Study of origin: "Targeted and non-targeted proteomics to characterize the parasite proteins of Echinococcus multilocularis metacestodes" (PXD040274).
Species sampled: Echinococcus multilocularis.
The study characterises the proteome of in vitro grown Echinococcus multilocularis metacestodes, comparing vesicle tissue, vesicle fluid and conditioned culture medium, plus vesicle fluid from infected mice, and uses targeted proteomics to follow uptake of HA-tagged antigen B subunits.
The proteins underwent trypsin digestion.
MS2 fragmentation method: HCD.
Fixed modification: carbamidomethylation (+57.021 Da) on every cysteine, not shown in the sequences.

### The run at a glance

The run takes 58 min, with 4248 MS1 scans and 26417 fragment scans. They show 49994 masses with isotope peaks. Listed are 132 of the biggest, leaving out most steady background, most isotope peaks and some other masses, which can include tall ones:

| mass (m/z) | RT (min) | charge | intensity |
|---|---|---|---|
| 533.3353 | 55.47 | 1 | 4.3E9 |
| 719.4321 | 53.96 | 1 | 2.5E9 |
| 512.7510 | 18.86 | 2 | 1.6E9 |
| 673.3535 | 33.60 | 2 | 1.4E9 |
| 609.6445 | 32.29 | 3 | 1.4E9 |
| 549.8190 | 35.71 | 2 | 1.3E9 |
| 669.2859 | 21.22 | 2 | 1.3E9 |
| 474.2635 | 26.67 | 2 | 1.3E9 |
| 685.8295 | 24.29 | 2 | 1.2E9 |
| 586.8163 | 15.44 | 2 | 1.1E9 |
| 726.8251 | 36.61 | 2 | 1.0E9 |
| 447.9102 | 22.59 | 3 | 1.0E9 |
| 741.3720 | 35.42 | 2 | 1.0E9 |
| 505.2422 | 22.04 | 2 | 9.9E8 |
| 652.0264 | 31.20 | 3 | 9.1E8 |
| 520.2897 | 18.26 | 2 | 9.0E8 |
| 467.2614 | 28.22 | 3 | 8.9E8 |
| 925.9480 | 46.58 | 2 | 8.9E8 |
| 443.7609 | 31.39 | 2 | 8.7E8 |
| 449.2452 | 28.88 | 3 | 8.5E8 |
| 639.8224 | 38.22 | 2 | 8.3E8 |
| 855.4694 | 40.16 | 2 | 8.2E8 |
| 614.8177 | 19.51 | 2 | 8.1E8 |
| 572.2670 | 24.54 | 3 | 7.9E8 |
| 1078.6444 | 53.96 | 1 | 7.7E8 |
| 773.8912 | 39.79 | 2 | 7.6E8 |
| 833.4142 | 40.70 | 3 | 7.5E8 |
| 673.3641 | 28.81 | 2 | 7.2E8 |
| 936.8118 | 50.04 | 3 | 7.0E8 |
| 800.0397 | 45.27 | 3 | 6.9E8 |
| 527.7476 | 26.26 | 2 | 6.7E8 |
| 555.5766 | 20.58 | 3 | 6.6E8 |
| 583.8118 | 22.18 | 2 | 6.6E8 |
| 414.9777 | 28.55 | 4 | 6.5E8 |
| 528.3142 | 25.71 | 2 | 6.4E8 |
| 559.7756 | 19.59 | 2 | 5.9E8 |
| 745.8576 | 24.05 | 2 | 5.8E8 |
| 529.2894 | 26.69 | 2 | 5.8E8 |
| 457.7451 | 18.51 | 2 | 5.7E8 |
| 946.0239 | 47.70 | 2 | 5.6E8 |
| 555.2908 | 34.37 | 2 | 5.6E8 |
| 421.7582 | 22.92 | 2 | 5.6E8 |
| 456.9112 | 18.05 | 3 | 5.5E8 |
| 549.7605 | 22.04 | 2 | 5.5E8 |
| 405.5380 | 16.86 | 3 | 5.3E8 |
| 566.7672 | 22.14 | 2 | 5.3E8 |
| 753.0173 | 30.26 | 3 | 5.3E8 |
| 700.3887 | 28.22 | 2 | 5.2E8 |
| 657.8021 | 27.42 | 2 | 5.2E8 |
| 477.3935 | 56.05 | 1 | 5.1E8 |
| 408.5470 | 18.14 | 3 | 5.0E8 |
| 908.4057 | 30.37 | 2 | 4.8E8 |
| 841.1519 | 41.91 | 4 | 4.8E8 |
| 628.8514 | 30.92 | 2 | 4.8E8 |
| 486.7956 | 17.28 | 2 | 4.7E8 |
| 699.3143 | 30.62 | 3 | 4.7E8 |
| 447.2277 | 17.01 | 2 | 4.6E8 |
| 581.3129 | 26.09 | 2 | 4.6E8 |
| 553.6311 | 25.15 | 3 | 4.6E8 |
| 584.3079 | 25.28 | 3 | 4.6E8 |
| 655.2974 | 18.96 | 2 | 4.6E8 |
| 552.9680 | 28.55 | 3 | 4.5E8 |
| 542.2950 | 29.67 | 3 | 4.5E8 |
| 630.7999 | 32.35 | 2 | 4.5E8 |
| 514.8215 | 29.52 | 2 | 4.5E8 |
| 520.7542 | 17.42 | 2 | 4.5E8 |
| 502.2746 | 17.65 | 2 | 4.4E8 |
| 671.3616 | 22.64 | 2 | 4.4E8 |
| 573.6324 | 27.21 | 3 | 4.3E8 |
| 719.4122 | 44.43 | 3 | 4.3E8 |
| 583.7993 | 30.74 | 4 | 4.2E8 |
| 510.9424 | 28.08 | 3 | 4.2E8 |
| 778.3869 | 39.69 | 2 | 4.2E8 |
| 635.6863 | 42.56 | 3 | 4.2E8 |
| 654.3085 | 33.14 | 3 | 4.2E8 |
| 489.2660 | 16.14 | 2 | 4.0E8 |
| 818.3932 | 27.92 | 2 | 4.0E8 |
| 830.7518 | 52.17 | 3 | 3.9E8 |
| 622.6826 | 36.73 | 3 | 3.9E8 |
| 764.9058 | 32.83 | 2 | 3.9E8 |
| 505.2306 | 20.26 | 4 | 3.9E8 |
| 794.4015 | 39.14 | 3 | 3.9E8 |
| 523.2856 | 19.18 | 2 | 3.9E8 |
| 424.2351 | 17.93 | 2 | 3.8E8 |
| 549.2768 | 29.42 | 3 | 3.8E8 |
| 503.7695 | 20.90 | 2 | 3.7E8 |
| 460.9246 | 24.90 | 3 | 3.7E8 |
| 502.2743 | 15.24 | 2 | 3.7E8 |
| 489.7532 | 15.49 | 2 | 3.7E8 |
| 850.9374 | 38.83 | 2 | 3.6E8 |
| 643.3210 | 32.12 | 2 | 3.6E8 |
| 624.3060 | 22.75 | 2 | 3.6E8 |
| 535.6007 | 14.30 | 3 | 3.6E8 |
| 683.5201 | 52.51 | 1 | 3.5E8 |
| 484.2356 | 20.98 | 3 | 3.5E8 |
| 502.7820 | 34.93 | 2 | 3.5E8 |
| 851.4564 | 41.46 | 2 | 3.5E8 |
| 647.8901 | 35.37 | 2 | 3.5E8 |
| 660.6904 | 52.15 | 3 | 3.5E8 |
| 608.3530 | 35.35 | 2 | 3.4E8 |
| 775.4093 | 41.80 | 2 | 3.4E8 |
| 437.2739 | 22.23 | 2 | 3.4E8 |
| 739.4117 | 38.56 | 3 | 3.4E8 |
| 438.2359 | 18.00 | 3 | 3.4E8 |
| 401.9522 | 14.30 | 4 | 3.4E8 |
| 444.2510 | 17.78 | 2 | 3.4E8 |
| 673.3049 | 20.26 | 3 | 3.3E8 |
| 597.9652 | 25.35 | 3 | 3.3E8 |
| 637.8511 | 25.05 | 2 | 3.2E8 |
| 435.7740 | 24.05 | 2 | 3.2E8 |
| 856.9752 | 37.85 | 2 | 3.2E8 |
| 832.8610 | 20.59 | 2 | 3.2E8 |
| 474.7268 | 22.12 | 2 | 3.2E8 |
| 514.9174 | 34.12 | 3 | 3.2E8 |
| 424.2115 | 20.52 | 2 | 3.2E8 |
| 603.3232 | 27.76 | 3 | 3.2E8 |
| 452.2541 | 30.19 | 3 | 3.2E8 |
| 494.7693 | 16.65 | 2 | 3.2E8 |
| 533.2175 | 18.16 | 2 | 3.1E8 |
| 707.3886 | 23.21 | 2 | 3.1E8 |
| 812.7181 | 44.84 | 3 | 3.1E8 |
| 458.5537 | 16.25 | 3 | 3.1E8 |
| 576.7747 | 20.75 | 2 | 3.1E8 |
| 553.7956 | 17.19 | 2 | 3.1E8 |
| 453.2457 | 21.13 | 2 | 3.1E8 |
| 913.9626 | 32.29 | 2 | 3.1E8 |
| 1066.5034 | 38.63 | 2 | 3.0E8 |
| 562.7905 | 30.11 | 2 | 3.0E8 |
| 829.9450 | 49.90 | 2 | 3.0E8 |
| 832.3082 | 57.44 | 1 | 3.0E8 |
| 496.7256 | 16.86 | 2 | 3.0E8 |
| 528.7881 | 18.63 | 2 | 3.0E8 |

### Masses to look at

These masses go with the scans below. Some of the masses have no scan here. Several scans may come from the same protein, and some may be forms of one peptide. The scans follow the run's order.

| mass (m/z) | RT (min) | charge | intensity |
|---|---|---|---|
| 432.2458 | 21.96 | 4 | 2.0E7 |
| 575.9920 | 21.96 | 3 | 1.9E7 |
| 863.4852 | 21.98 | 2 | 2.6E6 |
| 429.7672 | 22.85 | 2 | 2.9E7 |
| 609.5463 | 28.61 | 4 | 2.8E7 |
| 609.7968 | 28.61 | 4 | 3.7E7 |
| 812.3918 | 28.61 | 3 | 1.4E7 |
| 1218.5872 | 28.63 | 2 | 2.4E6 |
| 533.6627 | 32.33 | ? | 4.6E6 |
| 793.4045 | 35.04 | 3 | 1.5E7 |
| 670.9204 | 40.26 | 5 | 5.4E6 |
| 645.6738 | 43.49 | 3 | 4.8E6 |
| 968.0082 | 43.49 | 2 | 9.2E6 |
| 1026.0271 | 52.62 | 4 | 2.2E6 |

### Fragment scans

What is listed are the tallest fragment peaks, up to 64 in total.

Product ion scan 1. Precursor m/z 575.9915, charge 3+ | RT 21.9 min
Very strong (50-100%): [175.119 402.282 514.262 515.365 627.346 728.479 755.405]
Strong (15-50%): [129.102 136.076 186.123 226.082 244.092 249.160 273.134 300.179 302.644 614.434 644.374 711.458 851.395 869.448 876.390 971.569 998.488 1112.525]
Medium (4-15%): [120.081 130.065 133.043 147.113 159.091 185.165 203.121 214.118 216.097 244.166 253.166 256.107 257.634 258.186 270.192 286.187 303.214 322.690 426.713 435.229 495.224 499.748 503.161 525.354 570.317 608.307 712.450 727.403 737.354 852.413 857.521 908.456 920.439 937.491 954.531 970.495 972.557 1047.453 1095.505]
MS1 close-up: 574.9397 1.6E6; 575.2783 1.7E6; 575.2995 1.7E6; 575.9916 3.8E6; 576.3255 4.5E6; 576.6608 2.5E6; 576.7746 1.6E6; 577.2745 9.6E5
Candidate: LREDLQNENVIVKR
Est. probability: 99%
Assigned peaks:
y_1 175.12
y_2 303.21
y_3 402.28
y_4 515.37
y_4²⁺ 258.19
y_5 614.43
y_6 728.48
y_7 857.52
y_8 971.57
b_2 270.19
b_4 514.26
b_4²⁺ 257.63
b_5 627.35
b_6 755.41
b_7 869.45
b_7²⁺ 435.23
b_8 998.49
b_8²⁺ 499.75
b_9 1112.53
y_2-NH3 286.19
y_8-NH3 954.53
b_2-NH3 253.17
b_7-NH3 852.41
b_7-NH3²⁺ 426.71
b_9-NH3 1095.51
a_8 970.50
parent-NH3³⁺ 570.32
NV-CO internal 186.12
NV internal 214.12
NE-CO internal 216.10
NE-H2O internal 226.08
NE internal 244.09

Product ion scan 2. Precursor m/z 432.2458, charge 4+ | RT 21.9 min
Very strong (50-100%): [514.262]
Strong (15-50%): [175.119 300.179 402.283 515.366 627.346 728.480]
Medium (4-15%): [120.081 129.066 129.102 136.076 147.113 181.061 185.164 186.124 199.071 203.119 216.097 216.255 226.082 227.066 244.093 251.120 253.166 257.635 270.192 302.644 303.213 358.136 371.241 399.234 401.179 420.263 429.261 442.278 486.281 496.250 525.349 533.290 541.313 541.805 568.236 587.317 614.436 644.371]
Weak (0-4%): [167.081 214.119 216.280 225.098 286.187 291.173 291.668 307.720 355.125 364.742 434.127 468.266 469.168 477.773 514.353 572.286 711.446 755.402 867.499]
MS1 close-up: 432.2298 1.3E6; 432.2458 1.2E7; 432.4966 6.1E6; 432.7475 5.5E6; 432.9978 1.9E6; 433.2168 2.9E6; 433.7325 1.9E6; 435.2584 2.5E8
Same neutral mass as scan 1, at another charge and at about the same time. Shared peaks include scan 1's b_5, b_6, y_1, y_2, y_3, y_4, y_5 and y_6.
Candidate: LREDLQNENVIVKR
Est. probability: 99%
Assigned peaks:
y_1 175.12
y_2 303.21
y_3 402.28
y_4 515.37
y_5 614.44
y_5²⁺ 307.72
y_6 728.48
y_6²⁺ 364.74
y_7²⁺ 429.26
y_8²⁺ 486.28
b_2 270.19
b_3 399.23
b_4 514.26
b_4²⁺ 257.64
b_5 627.35
b_6 755.40
y_2-NH3 286.19
y_6-NH3 711.45
y_7-H2O²⁺ 420.26
y_8-NH3²⁺ 477.77
y_9-H2O²⁺ 541.31
y_9-NH3²⁺ 541.81
b_2-NH3 253.17
b_4-H2O 496.25
a_3 371.24
NV-CO internal 186.12
NV internal 214.12
NE-CO internal 216.10
NE-H2O internal 226.08
NE internal 244.09
NEN internal 358.14
RED internal 401.18

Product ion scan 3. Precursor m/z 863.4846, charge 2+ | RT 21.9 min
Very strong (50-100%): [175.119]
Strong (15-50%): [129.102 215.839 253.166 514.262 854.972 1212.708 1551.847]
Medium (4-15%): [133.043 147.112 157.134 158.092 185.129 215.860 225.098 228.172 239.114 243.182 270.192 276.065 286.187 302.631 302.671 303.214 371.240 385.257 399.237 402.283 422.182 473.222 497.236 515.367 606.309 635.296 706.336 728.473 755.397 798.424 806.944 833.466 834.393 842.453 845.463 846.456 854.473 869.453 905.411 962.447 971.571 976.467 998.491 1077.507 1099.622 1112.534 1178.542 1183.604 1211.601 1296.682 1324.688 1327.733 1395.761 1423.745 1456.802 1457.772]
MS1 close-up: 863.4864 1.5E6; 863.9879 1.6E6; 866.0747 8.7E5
The same neutral mass as scan 2, at another charge and at about the same time. The peaks in common include scan 2's b_2, b_3, b_4, y_1, y_2, y_3, y_4 and y_6.
Candidate: LREDLQNENVIVKR
Est. probability: 99%
Assigned peaks:
y_1 175.12
y_2 303.21
y_3 402.28
y_4 515.37
y_6 728.47
y_8 971.57
y_9 1099.62
y_10 1212.71
y_11 1327.73
y_13²⁺ 806.94
b_2 270.19
b_3 399.24
b_4 514.26
b_7 869.45
b_8 998.49
b_9 1112.53
b_10 1211.60
b_10²⁺ 606.31
b_11 1324.69
b_12 1423.75
b_13 1551.85
y_1-NH3 158.09
y_2-NH3 286.19
y_3-NH3 385.26
y_13-NH3²⁺ 798.42
b_2-NH3 253.17
b_4-NH3 497.24
a_3 371.24
a_10 1183.60
a_12 1395.76
parent-H2O²⁺ 854.47
parent-NH3²⁺ 854.97
VK internal 228.17

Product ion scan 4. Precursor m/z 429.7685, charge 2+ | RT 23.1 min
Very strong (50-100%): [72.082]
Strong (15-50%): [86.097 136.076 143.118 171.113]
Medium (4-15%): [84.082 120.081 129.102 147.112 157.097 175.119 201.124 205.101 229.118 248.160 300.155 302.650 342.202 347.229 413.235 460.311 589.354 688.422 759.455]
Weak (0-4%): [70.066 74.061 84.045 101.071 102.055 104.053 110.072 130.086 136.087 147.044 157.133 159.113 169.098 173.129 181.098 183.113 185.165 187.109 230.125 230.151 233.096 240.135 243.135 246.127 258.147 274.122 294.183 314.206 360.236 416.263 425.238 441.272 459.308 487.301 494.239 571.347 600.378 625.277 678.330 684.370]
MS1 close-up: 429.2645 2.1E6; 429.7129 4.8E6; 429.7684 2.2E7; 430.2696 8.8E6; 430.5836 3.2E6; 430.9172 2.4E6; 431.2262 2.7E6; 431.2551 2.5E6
Candidate: VAVELVTK
Est. probability: 99%
Assigned peaks:
y_1 147.11
y_2 248.16
y_3 347.23
y_4 460.31
y_5 589.35
y_6 688.42
y_7 759.46
b_2 171.11
y_1-H2O 129.10
y_1-NH3 130.09
y_2-H2O 230.15
y_5-H2O 571.35
a_2 143.12
VT-CO internal 173.13
VT-H2O internal 183.11
VT internal 201.12
VE internal 229.12
EL internal 243.14
AVE internal 300.16
LVT internal 314.21
VEL internal 342.20
VELV internal 441.27
immonium V 72.08
immonium T 74.06
immonium E-H2O 84.05
immonium K-NH3 84.08
immonium L/I 86.10
immonium E 102.06

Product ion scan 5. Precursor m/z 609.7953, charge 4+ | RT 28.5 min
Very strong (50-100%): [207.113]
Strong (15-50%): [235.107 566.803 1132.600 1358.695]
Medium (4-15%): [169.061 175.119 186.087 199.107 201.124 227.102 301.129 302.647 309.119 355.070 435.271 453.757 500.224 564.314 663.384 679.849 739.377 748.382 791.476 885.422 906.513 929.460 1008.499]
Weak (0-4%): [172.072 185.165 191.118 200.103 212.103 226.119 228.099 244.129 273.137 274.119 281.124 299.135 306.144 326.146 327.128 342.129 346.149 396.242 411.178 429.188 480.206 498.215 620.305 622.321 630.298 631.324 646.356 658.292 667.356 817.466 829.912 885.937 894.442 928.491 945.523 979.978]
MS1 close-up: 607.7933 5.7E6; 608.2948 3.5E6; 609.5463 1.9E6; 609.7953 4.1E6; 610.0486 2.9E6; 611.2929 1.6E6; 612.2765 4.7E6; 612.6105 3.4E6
Candidate: SFANGTAQYHPEPEDKVEFIR picked at isotope +1
Est. probability: 70%
Alternative assignments: SFAN(+0.98)GTAQYHPEPEDKVEFIR, 25%
Either deamidation, or the instrument picked a heavier isotope.
Assigned peaks, taking the likeliest candidate:
y_1 175.12
y_3 435.27
y_4 564.31
y_5 663.38
y_6 791.48
y_6²⁺ 396.24
y_7²⁺ 453.76
y_9 1132.60
y_9²⁺ 566.80
y_10²⁺ 631.32
y_11 1358.70
y_11²⁺ 679.85
y_12²⁺ 748.38
y_13²⁺ 829.91
y_15²⁺ 929.46
y_16²⁺ 979.98
y_17²⁺ 1008.50
b_2 235.11
b_3 306.14
y_5-NH3 646.36
y_10-H2O²⁺ 622.32
y_12-H2O²⁺ 739.38
y_14-NH3²⁺ 885.42
a_2 207.11
NG internal 172.07
AN internal 186.09
PE-CO internal 199.11
AQ internal 200.10
PE internal 227.10
DK internal 244.13
YH-CO internal 273.14
YH internal 301.13
PED internal 342.13
QYH internal 429.19
AQYH internal 500.22

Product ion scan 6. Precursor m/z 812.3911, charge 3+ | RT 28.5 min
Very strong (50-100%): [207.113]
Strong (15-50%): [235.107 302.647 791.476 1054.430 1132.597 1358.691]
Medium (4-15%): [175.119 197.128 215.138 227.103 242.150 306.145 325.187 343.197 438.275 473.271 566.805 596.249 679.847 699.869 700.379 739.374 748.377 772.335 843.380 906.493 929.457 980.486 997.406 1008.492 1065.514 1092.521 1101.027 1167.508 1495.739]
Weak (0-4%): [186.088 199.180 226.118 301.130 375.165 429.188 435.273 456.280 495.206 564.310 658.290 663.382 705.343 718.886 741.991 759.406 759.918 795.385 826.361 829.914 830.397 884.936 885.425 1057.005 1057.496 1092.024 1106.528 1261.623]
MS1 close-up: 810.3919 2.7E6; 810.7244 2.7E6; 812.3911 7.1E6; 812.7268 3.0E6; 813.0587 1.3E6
Candidate: SFANGTAQYHPEPEDKVEFIR
Est. probability: 99%
Assigned peaks:
y_1 175.12
y_3 435.27
y_4 564.31
y_5 663.38
y_6 791.48
y_7 906.49
y_9 1132.60
y_9²⁺ 566.81
y_10 1261.62
y_11 1358.69
y_11²⁺ 679.85
y_12 1495.74
y_12²⁺ 748.38
y_13²⁺ 829.91
y_15²⁺ 929.46
y_17²⁺ 1008.49
y_18²⁺ 1065.51
y_19²⁺ 1101.03
b_2 235.11
b_3 306.15
y_12-H2O²⁺ 739.37
y_14-H2O²⁺ 884.94
y_14-NH3²⁺ 885.43
y_18-NH3²⁺ 1057.01
y_19-H2O²⁺ 1092.02
y_19-NH3²⁺ 1092.52
a_2 207.11
AN internal 186.09
PE internal 227.10
YH internal 301.13
DKV internal 343.20
QYH internal 429.19

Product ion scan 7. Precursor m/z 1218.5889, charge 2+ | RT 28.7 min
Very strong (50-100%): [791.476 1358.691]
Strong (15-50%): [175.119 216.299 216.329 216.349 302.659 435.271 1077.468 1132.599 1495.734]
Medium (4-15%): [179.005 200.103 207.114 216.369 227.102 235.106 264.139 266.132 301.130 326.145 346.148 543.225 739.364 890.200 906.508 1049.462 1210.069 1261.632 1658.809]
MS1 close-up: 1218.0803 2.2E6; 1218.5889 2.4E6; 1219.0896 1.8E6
Candidate: SFANGTAQYHPEPEDKVEFIR picked at isotope +1
Est. probability: 99%
Assigned peaks:
y_1 175.12
y_3 435.27
y_6 791.48
y_7 906.51
y_9 1132.60
y_10 1261.63
y_11 1358.69
y_12 1495.73
y_13 1658.81
b_2 235.11
b_10 1077.47
y_12-H2O²⁺ 739.36
a_2 207.11
AQ internal 200.10
PE internal 227.10
YH internal 301.13

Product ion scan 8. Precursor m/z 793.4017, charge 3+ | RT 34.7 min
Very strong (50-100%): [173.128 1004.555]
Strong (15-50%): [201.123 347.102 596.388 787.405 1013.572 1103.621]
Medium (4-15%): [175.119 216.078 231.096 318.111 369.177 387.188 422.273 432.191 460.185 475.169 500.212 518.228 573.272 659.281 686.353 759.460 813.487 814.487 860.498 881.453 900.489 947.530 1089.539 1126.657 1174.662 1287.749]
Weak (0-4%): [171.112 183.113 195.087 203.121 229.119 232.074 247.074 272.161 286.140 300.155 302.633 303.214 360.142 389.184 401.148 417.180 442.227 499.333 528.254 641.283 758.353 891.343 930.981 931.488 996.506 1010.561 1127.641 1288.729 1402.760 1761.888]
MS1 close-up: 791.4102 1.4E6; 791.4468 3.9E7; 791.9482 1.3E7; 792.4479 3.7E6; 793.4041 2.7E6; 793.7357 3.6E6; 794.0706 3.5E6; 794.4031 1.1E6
Candidate: TVADMVTEEDLAVGSTYPPVKR
Est. probability: 99%
Assigned peaks:
y_1 175.12
y_2 303.21
y_4 499.33
y_5 596.39
y_6 759.46
y_7 860.50
y_8 947.53
y_9 1004.56
y_10 1103.62
y_11 1174.66
y_12 1287.75
y_13 1402.76
y_16 1761.89
y_16²⁺ 881.45
y_17²⁺ 930.98
y_18²⁺ 996.51
y_20²⁺ 1089.54
b_2 201.12
b_3 272.16
b_4 387.19
b_5 518.23
b_2-H2O 183.11
b_4-H2O 369.18
b_5-H2O 500.21
a_2 173.13
parent-H2O³⁺ 787.41
VA internal 171.11
DL internal 229.12
TE internal 231.10
DM internal 247.07
VAD internal 286.14
DLA internal 300.16
ADM internal 318.11
TEE internal 360.14
VADM internal 417.18
PPVK internal 422.27
TEED internal 475.17
y_17²⁺ M+1 931.49
Looks chimeric with: CADIILLPSGQSVGR (2+), giving b_2 232.07, b_3 347.10, b_4 460.19, b_5 573.27, b_6 686.35, y_9 900.49, y_10 1013.57, y_11 1126.66

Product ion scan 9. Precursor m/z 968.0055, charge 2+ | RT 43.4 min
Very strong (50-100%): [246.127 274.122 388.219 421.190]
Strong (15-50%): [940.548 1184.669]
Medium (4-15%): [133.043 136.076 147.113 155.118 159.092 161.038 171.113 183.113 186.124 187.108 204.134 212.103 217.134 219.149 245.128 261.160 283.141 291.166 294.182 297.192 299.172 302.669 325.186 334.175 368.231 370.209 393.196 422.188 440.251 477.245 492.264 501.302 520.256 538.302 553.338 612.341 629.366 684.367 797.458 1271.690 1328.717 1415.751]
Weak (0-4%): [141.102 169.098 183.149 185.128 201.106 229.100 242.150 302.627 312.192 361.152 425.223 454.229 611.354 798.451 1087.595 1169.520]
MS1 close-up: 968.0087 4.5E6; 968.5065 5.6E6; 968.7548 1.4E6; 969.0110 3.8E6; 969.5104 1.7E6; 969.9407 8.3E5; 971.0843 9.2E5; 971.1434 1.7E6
Candidate: CIFVSGSPFPTIQLPSGK
Est. probability: 99%
Assigned peaks:
y_1 147.11
y_2 204.13
y_3 291.17
y_4 388.22
y_5 501.30
y_6 629.37
y_9 940.55
y_11 1184.67
y_12 1271.69
y_13 1328.72
y_14 1415.75
b_2 274.12
b_3 421.19
b_4 520.26
y_2-H2O 186.12
y_2-NH3 187.11
y_4-H2O 370.21
y_6-H2O 611.35
y_6-NH3 612.34
a_1 133.04
a_2 246.13
a_3 393.20
a_4 492.26
PF-CO internal 217.13
IQ internal 242.15
PF internal 245.13
IF internal 261.16
PTI-H2O internal 294.18
PTI internal 312.19
FVS internal 334.18
PTIQ internal 440.25
PTIQL internal 553.34
PFPTIQ internal 684.37

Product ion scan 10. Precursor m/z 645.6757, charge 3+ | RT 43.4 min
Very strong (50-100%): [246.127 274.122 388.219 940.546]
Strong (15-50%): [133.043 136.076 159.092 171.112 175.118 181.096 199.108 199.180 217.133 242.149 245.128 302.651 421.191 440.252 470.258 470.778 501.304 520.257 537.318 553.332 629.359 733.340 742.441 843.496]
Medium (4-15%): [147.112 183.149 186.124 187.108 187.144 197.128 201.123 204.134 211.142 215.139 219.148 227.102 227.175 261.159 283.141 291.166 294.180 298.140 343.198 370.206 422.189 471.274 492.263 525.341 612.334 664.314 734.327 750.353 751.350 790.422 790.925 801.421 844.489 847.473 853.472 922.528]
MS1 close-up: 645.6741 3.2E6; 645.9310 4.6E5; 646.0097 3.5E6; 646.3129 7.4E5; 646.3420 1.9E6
Same neutral mass as scan 9, in a different charge state and at about the same time. Shared peaks include scan 9's b_4, y_1, y_2, y_3, y_4, y_5, y_6 and y_9.
Candidate: CIFVSGSPFPTIQLPSGK
Est. probability: 99%
Assigned peaks:
y_1 147.11
y_2 204.13
y_3 291.17
y_4 388.22
y_5 501.30
y_6 629.36
y_7 742.44
y_8 843.50
y_9 940.55
y_9²⁺ 470.78
b_2 274.12
b_3 421.19
b_4 520.26
b_6 664.31
b_7 751.35
y_2-H2O 186.12
y_2-NH3 187.11
y_4-H2O 370.21
y_5-H2O²⁺ 242.15
y_6-NH3 612.33
y_9-H2O 922.53
b_7-H2O 733.34
a_1 133.04
a_2 246.13
a_4 492.26
PT-CO internal 171.11
PT-H2O internal 181.10
LP-CO internal 183.15
TI-CO internal 187.14
TI-H2O internal 197.13
PT internal 199.11
LP internal 211.14
TI internal 215.14
PF-CO internal 217.13
PF internal 245.13
IF internal 261.16
TIQ internal 343.20
PTIQ internal 440.25
PTIQL internal 553.33

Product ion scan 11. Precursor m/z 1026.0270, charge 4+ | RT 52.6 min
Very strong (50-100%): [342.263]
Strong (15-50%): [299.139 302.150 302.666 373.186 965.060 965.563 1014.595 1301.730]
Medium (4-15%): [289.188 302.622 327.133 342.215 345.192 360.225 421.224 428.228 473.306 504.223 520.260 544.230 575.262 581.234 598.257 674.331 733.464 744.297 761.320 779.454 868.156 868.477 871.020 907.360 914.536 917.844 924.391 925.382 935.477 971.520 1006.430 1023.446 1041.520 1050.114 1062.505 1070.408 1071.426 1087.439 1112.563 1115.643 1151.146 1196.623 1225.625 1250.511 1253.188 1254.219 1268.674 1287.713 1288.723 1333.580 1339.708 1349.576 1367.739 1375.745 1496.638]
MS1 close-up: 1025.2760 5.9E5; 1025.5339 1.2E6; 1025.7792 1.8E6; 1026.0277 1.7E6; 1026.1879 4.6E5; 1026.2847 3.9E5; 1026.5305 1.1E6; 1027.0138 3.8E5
Candidate: YYPSQGNNYYVFPGFAMAVTSALIRPITQDLFLAAAK picked at isotope +3
Est. probability: 99%
Assigned peaks:
y_3 289.19
y_4 360.23
y_5 473.31
y_7 733.46
y_12 1287.71
y_16²⁺ 871.02
y_17²⁺ 914.54
y_18²⁺ 965.06
y_19²⁺ 1014.60
y_20²⁺ 1050.11
y_21²⁺ 1115.64
y_22²⁺ 1151.15
y_24²⁺ 1253.19
y_25²⁺ 1301.73
y_25³⁺ 868.16
y_33³⁺ 1196.62
y_34³⁺ 1225.63
b_2 327.13
b_8 924.39
b_9 1087.44
b_10 1250.51
b_11 1349.58
b_12 1496.64
y_4-H2O 342.22
b_8-NH3 907.36
b_9-NH3 1070.41
a_2 299.14
FPG internal 302.15
PGFA internal 373.19
PGFAM internal 504.22
PGFAMA internal 575.26
PSQGNN internal 598.26
y_18²⁺ M+1 965.56
y_12 M+1 1288.72

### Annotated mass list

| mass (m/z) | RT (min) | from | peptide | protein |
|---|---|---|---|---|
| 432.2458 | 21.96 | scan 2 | LREDLQNENVIVKR | Coatomer subunit beta (A0A068Y5X9) |
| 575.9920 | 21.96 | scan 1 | LREDLQNENVIVKR | Coatomer subunit beta (A0A068Y5X9) |
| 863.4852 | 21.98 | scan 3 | LREDLQNENVIVKR | Coatomer subunit beta (A0A068Y5X9) |
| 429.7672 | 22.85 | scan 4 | VAVELVTK | NADP dependent malic enzyme (A0A068Y3R1) |
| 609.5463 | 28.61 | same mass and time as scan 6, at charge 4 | SFANGTAQYHPEPEDKVEFIR | NADP dependent malic enzyme (A0A068Y3R1) |
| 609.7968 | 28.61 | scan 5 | SFANGTAQYHPEPEDKVEFIR picked at isotope +1 (uncertain) | NADP dependent malic enzyme (A0A068Y3R1) |
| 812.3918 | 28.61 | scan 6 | SFANGTAQYHPEPEDKVEFIR | NADP dependent malic enzyme (A0A068Y3R1) |
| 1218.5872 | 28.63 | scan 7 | SFANGTAQYHPEPEDKVEFIR picked at isotope +1 | NADP dependent malic enzyme (A0A068Y3R1) |
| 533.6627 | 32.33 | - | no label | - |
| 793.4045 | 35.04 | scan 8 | TVADMVTEEDLAVGSTYPPVKR | NADP dependent malic enzyme (A0A068Y3R1) |
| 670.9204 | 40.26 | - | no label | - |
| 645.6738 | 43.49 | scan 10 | CIFVSGSPFPTIQLPSGK | NADP dependent malic enzyme (A0A068Y3R1) |
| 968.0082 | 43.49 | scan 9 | CIFVSGSPFPTIQLPSGK | NADP dependent malic enzyme (A0A068Y3R1) |
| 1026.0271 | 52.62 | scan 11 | YYPSQGNNYYVFPGFAMAVTSALIRPITQDLFLAAAK picked at isotope +3 | NADP dependent malic enzyme (A0A068Y3R1) |

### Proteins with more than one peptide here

- Scans 4, 5, 6, 7, 8, 9, 10 and 11: 5 peptides of NADP dependent malic enzyme (EmuJ_000695200, A0A068Y3R1). These scans cover residues 437-454, 456-514 and 522-550 of its 571 residues.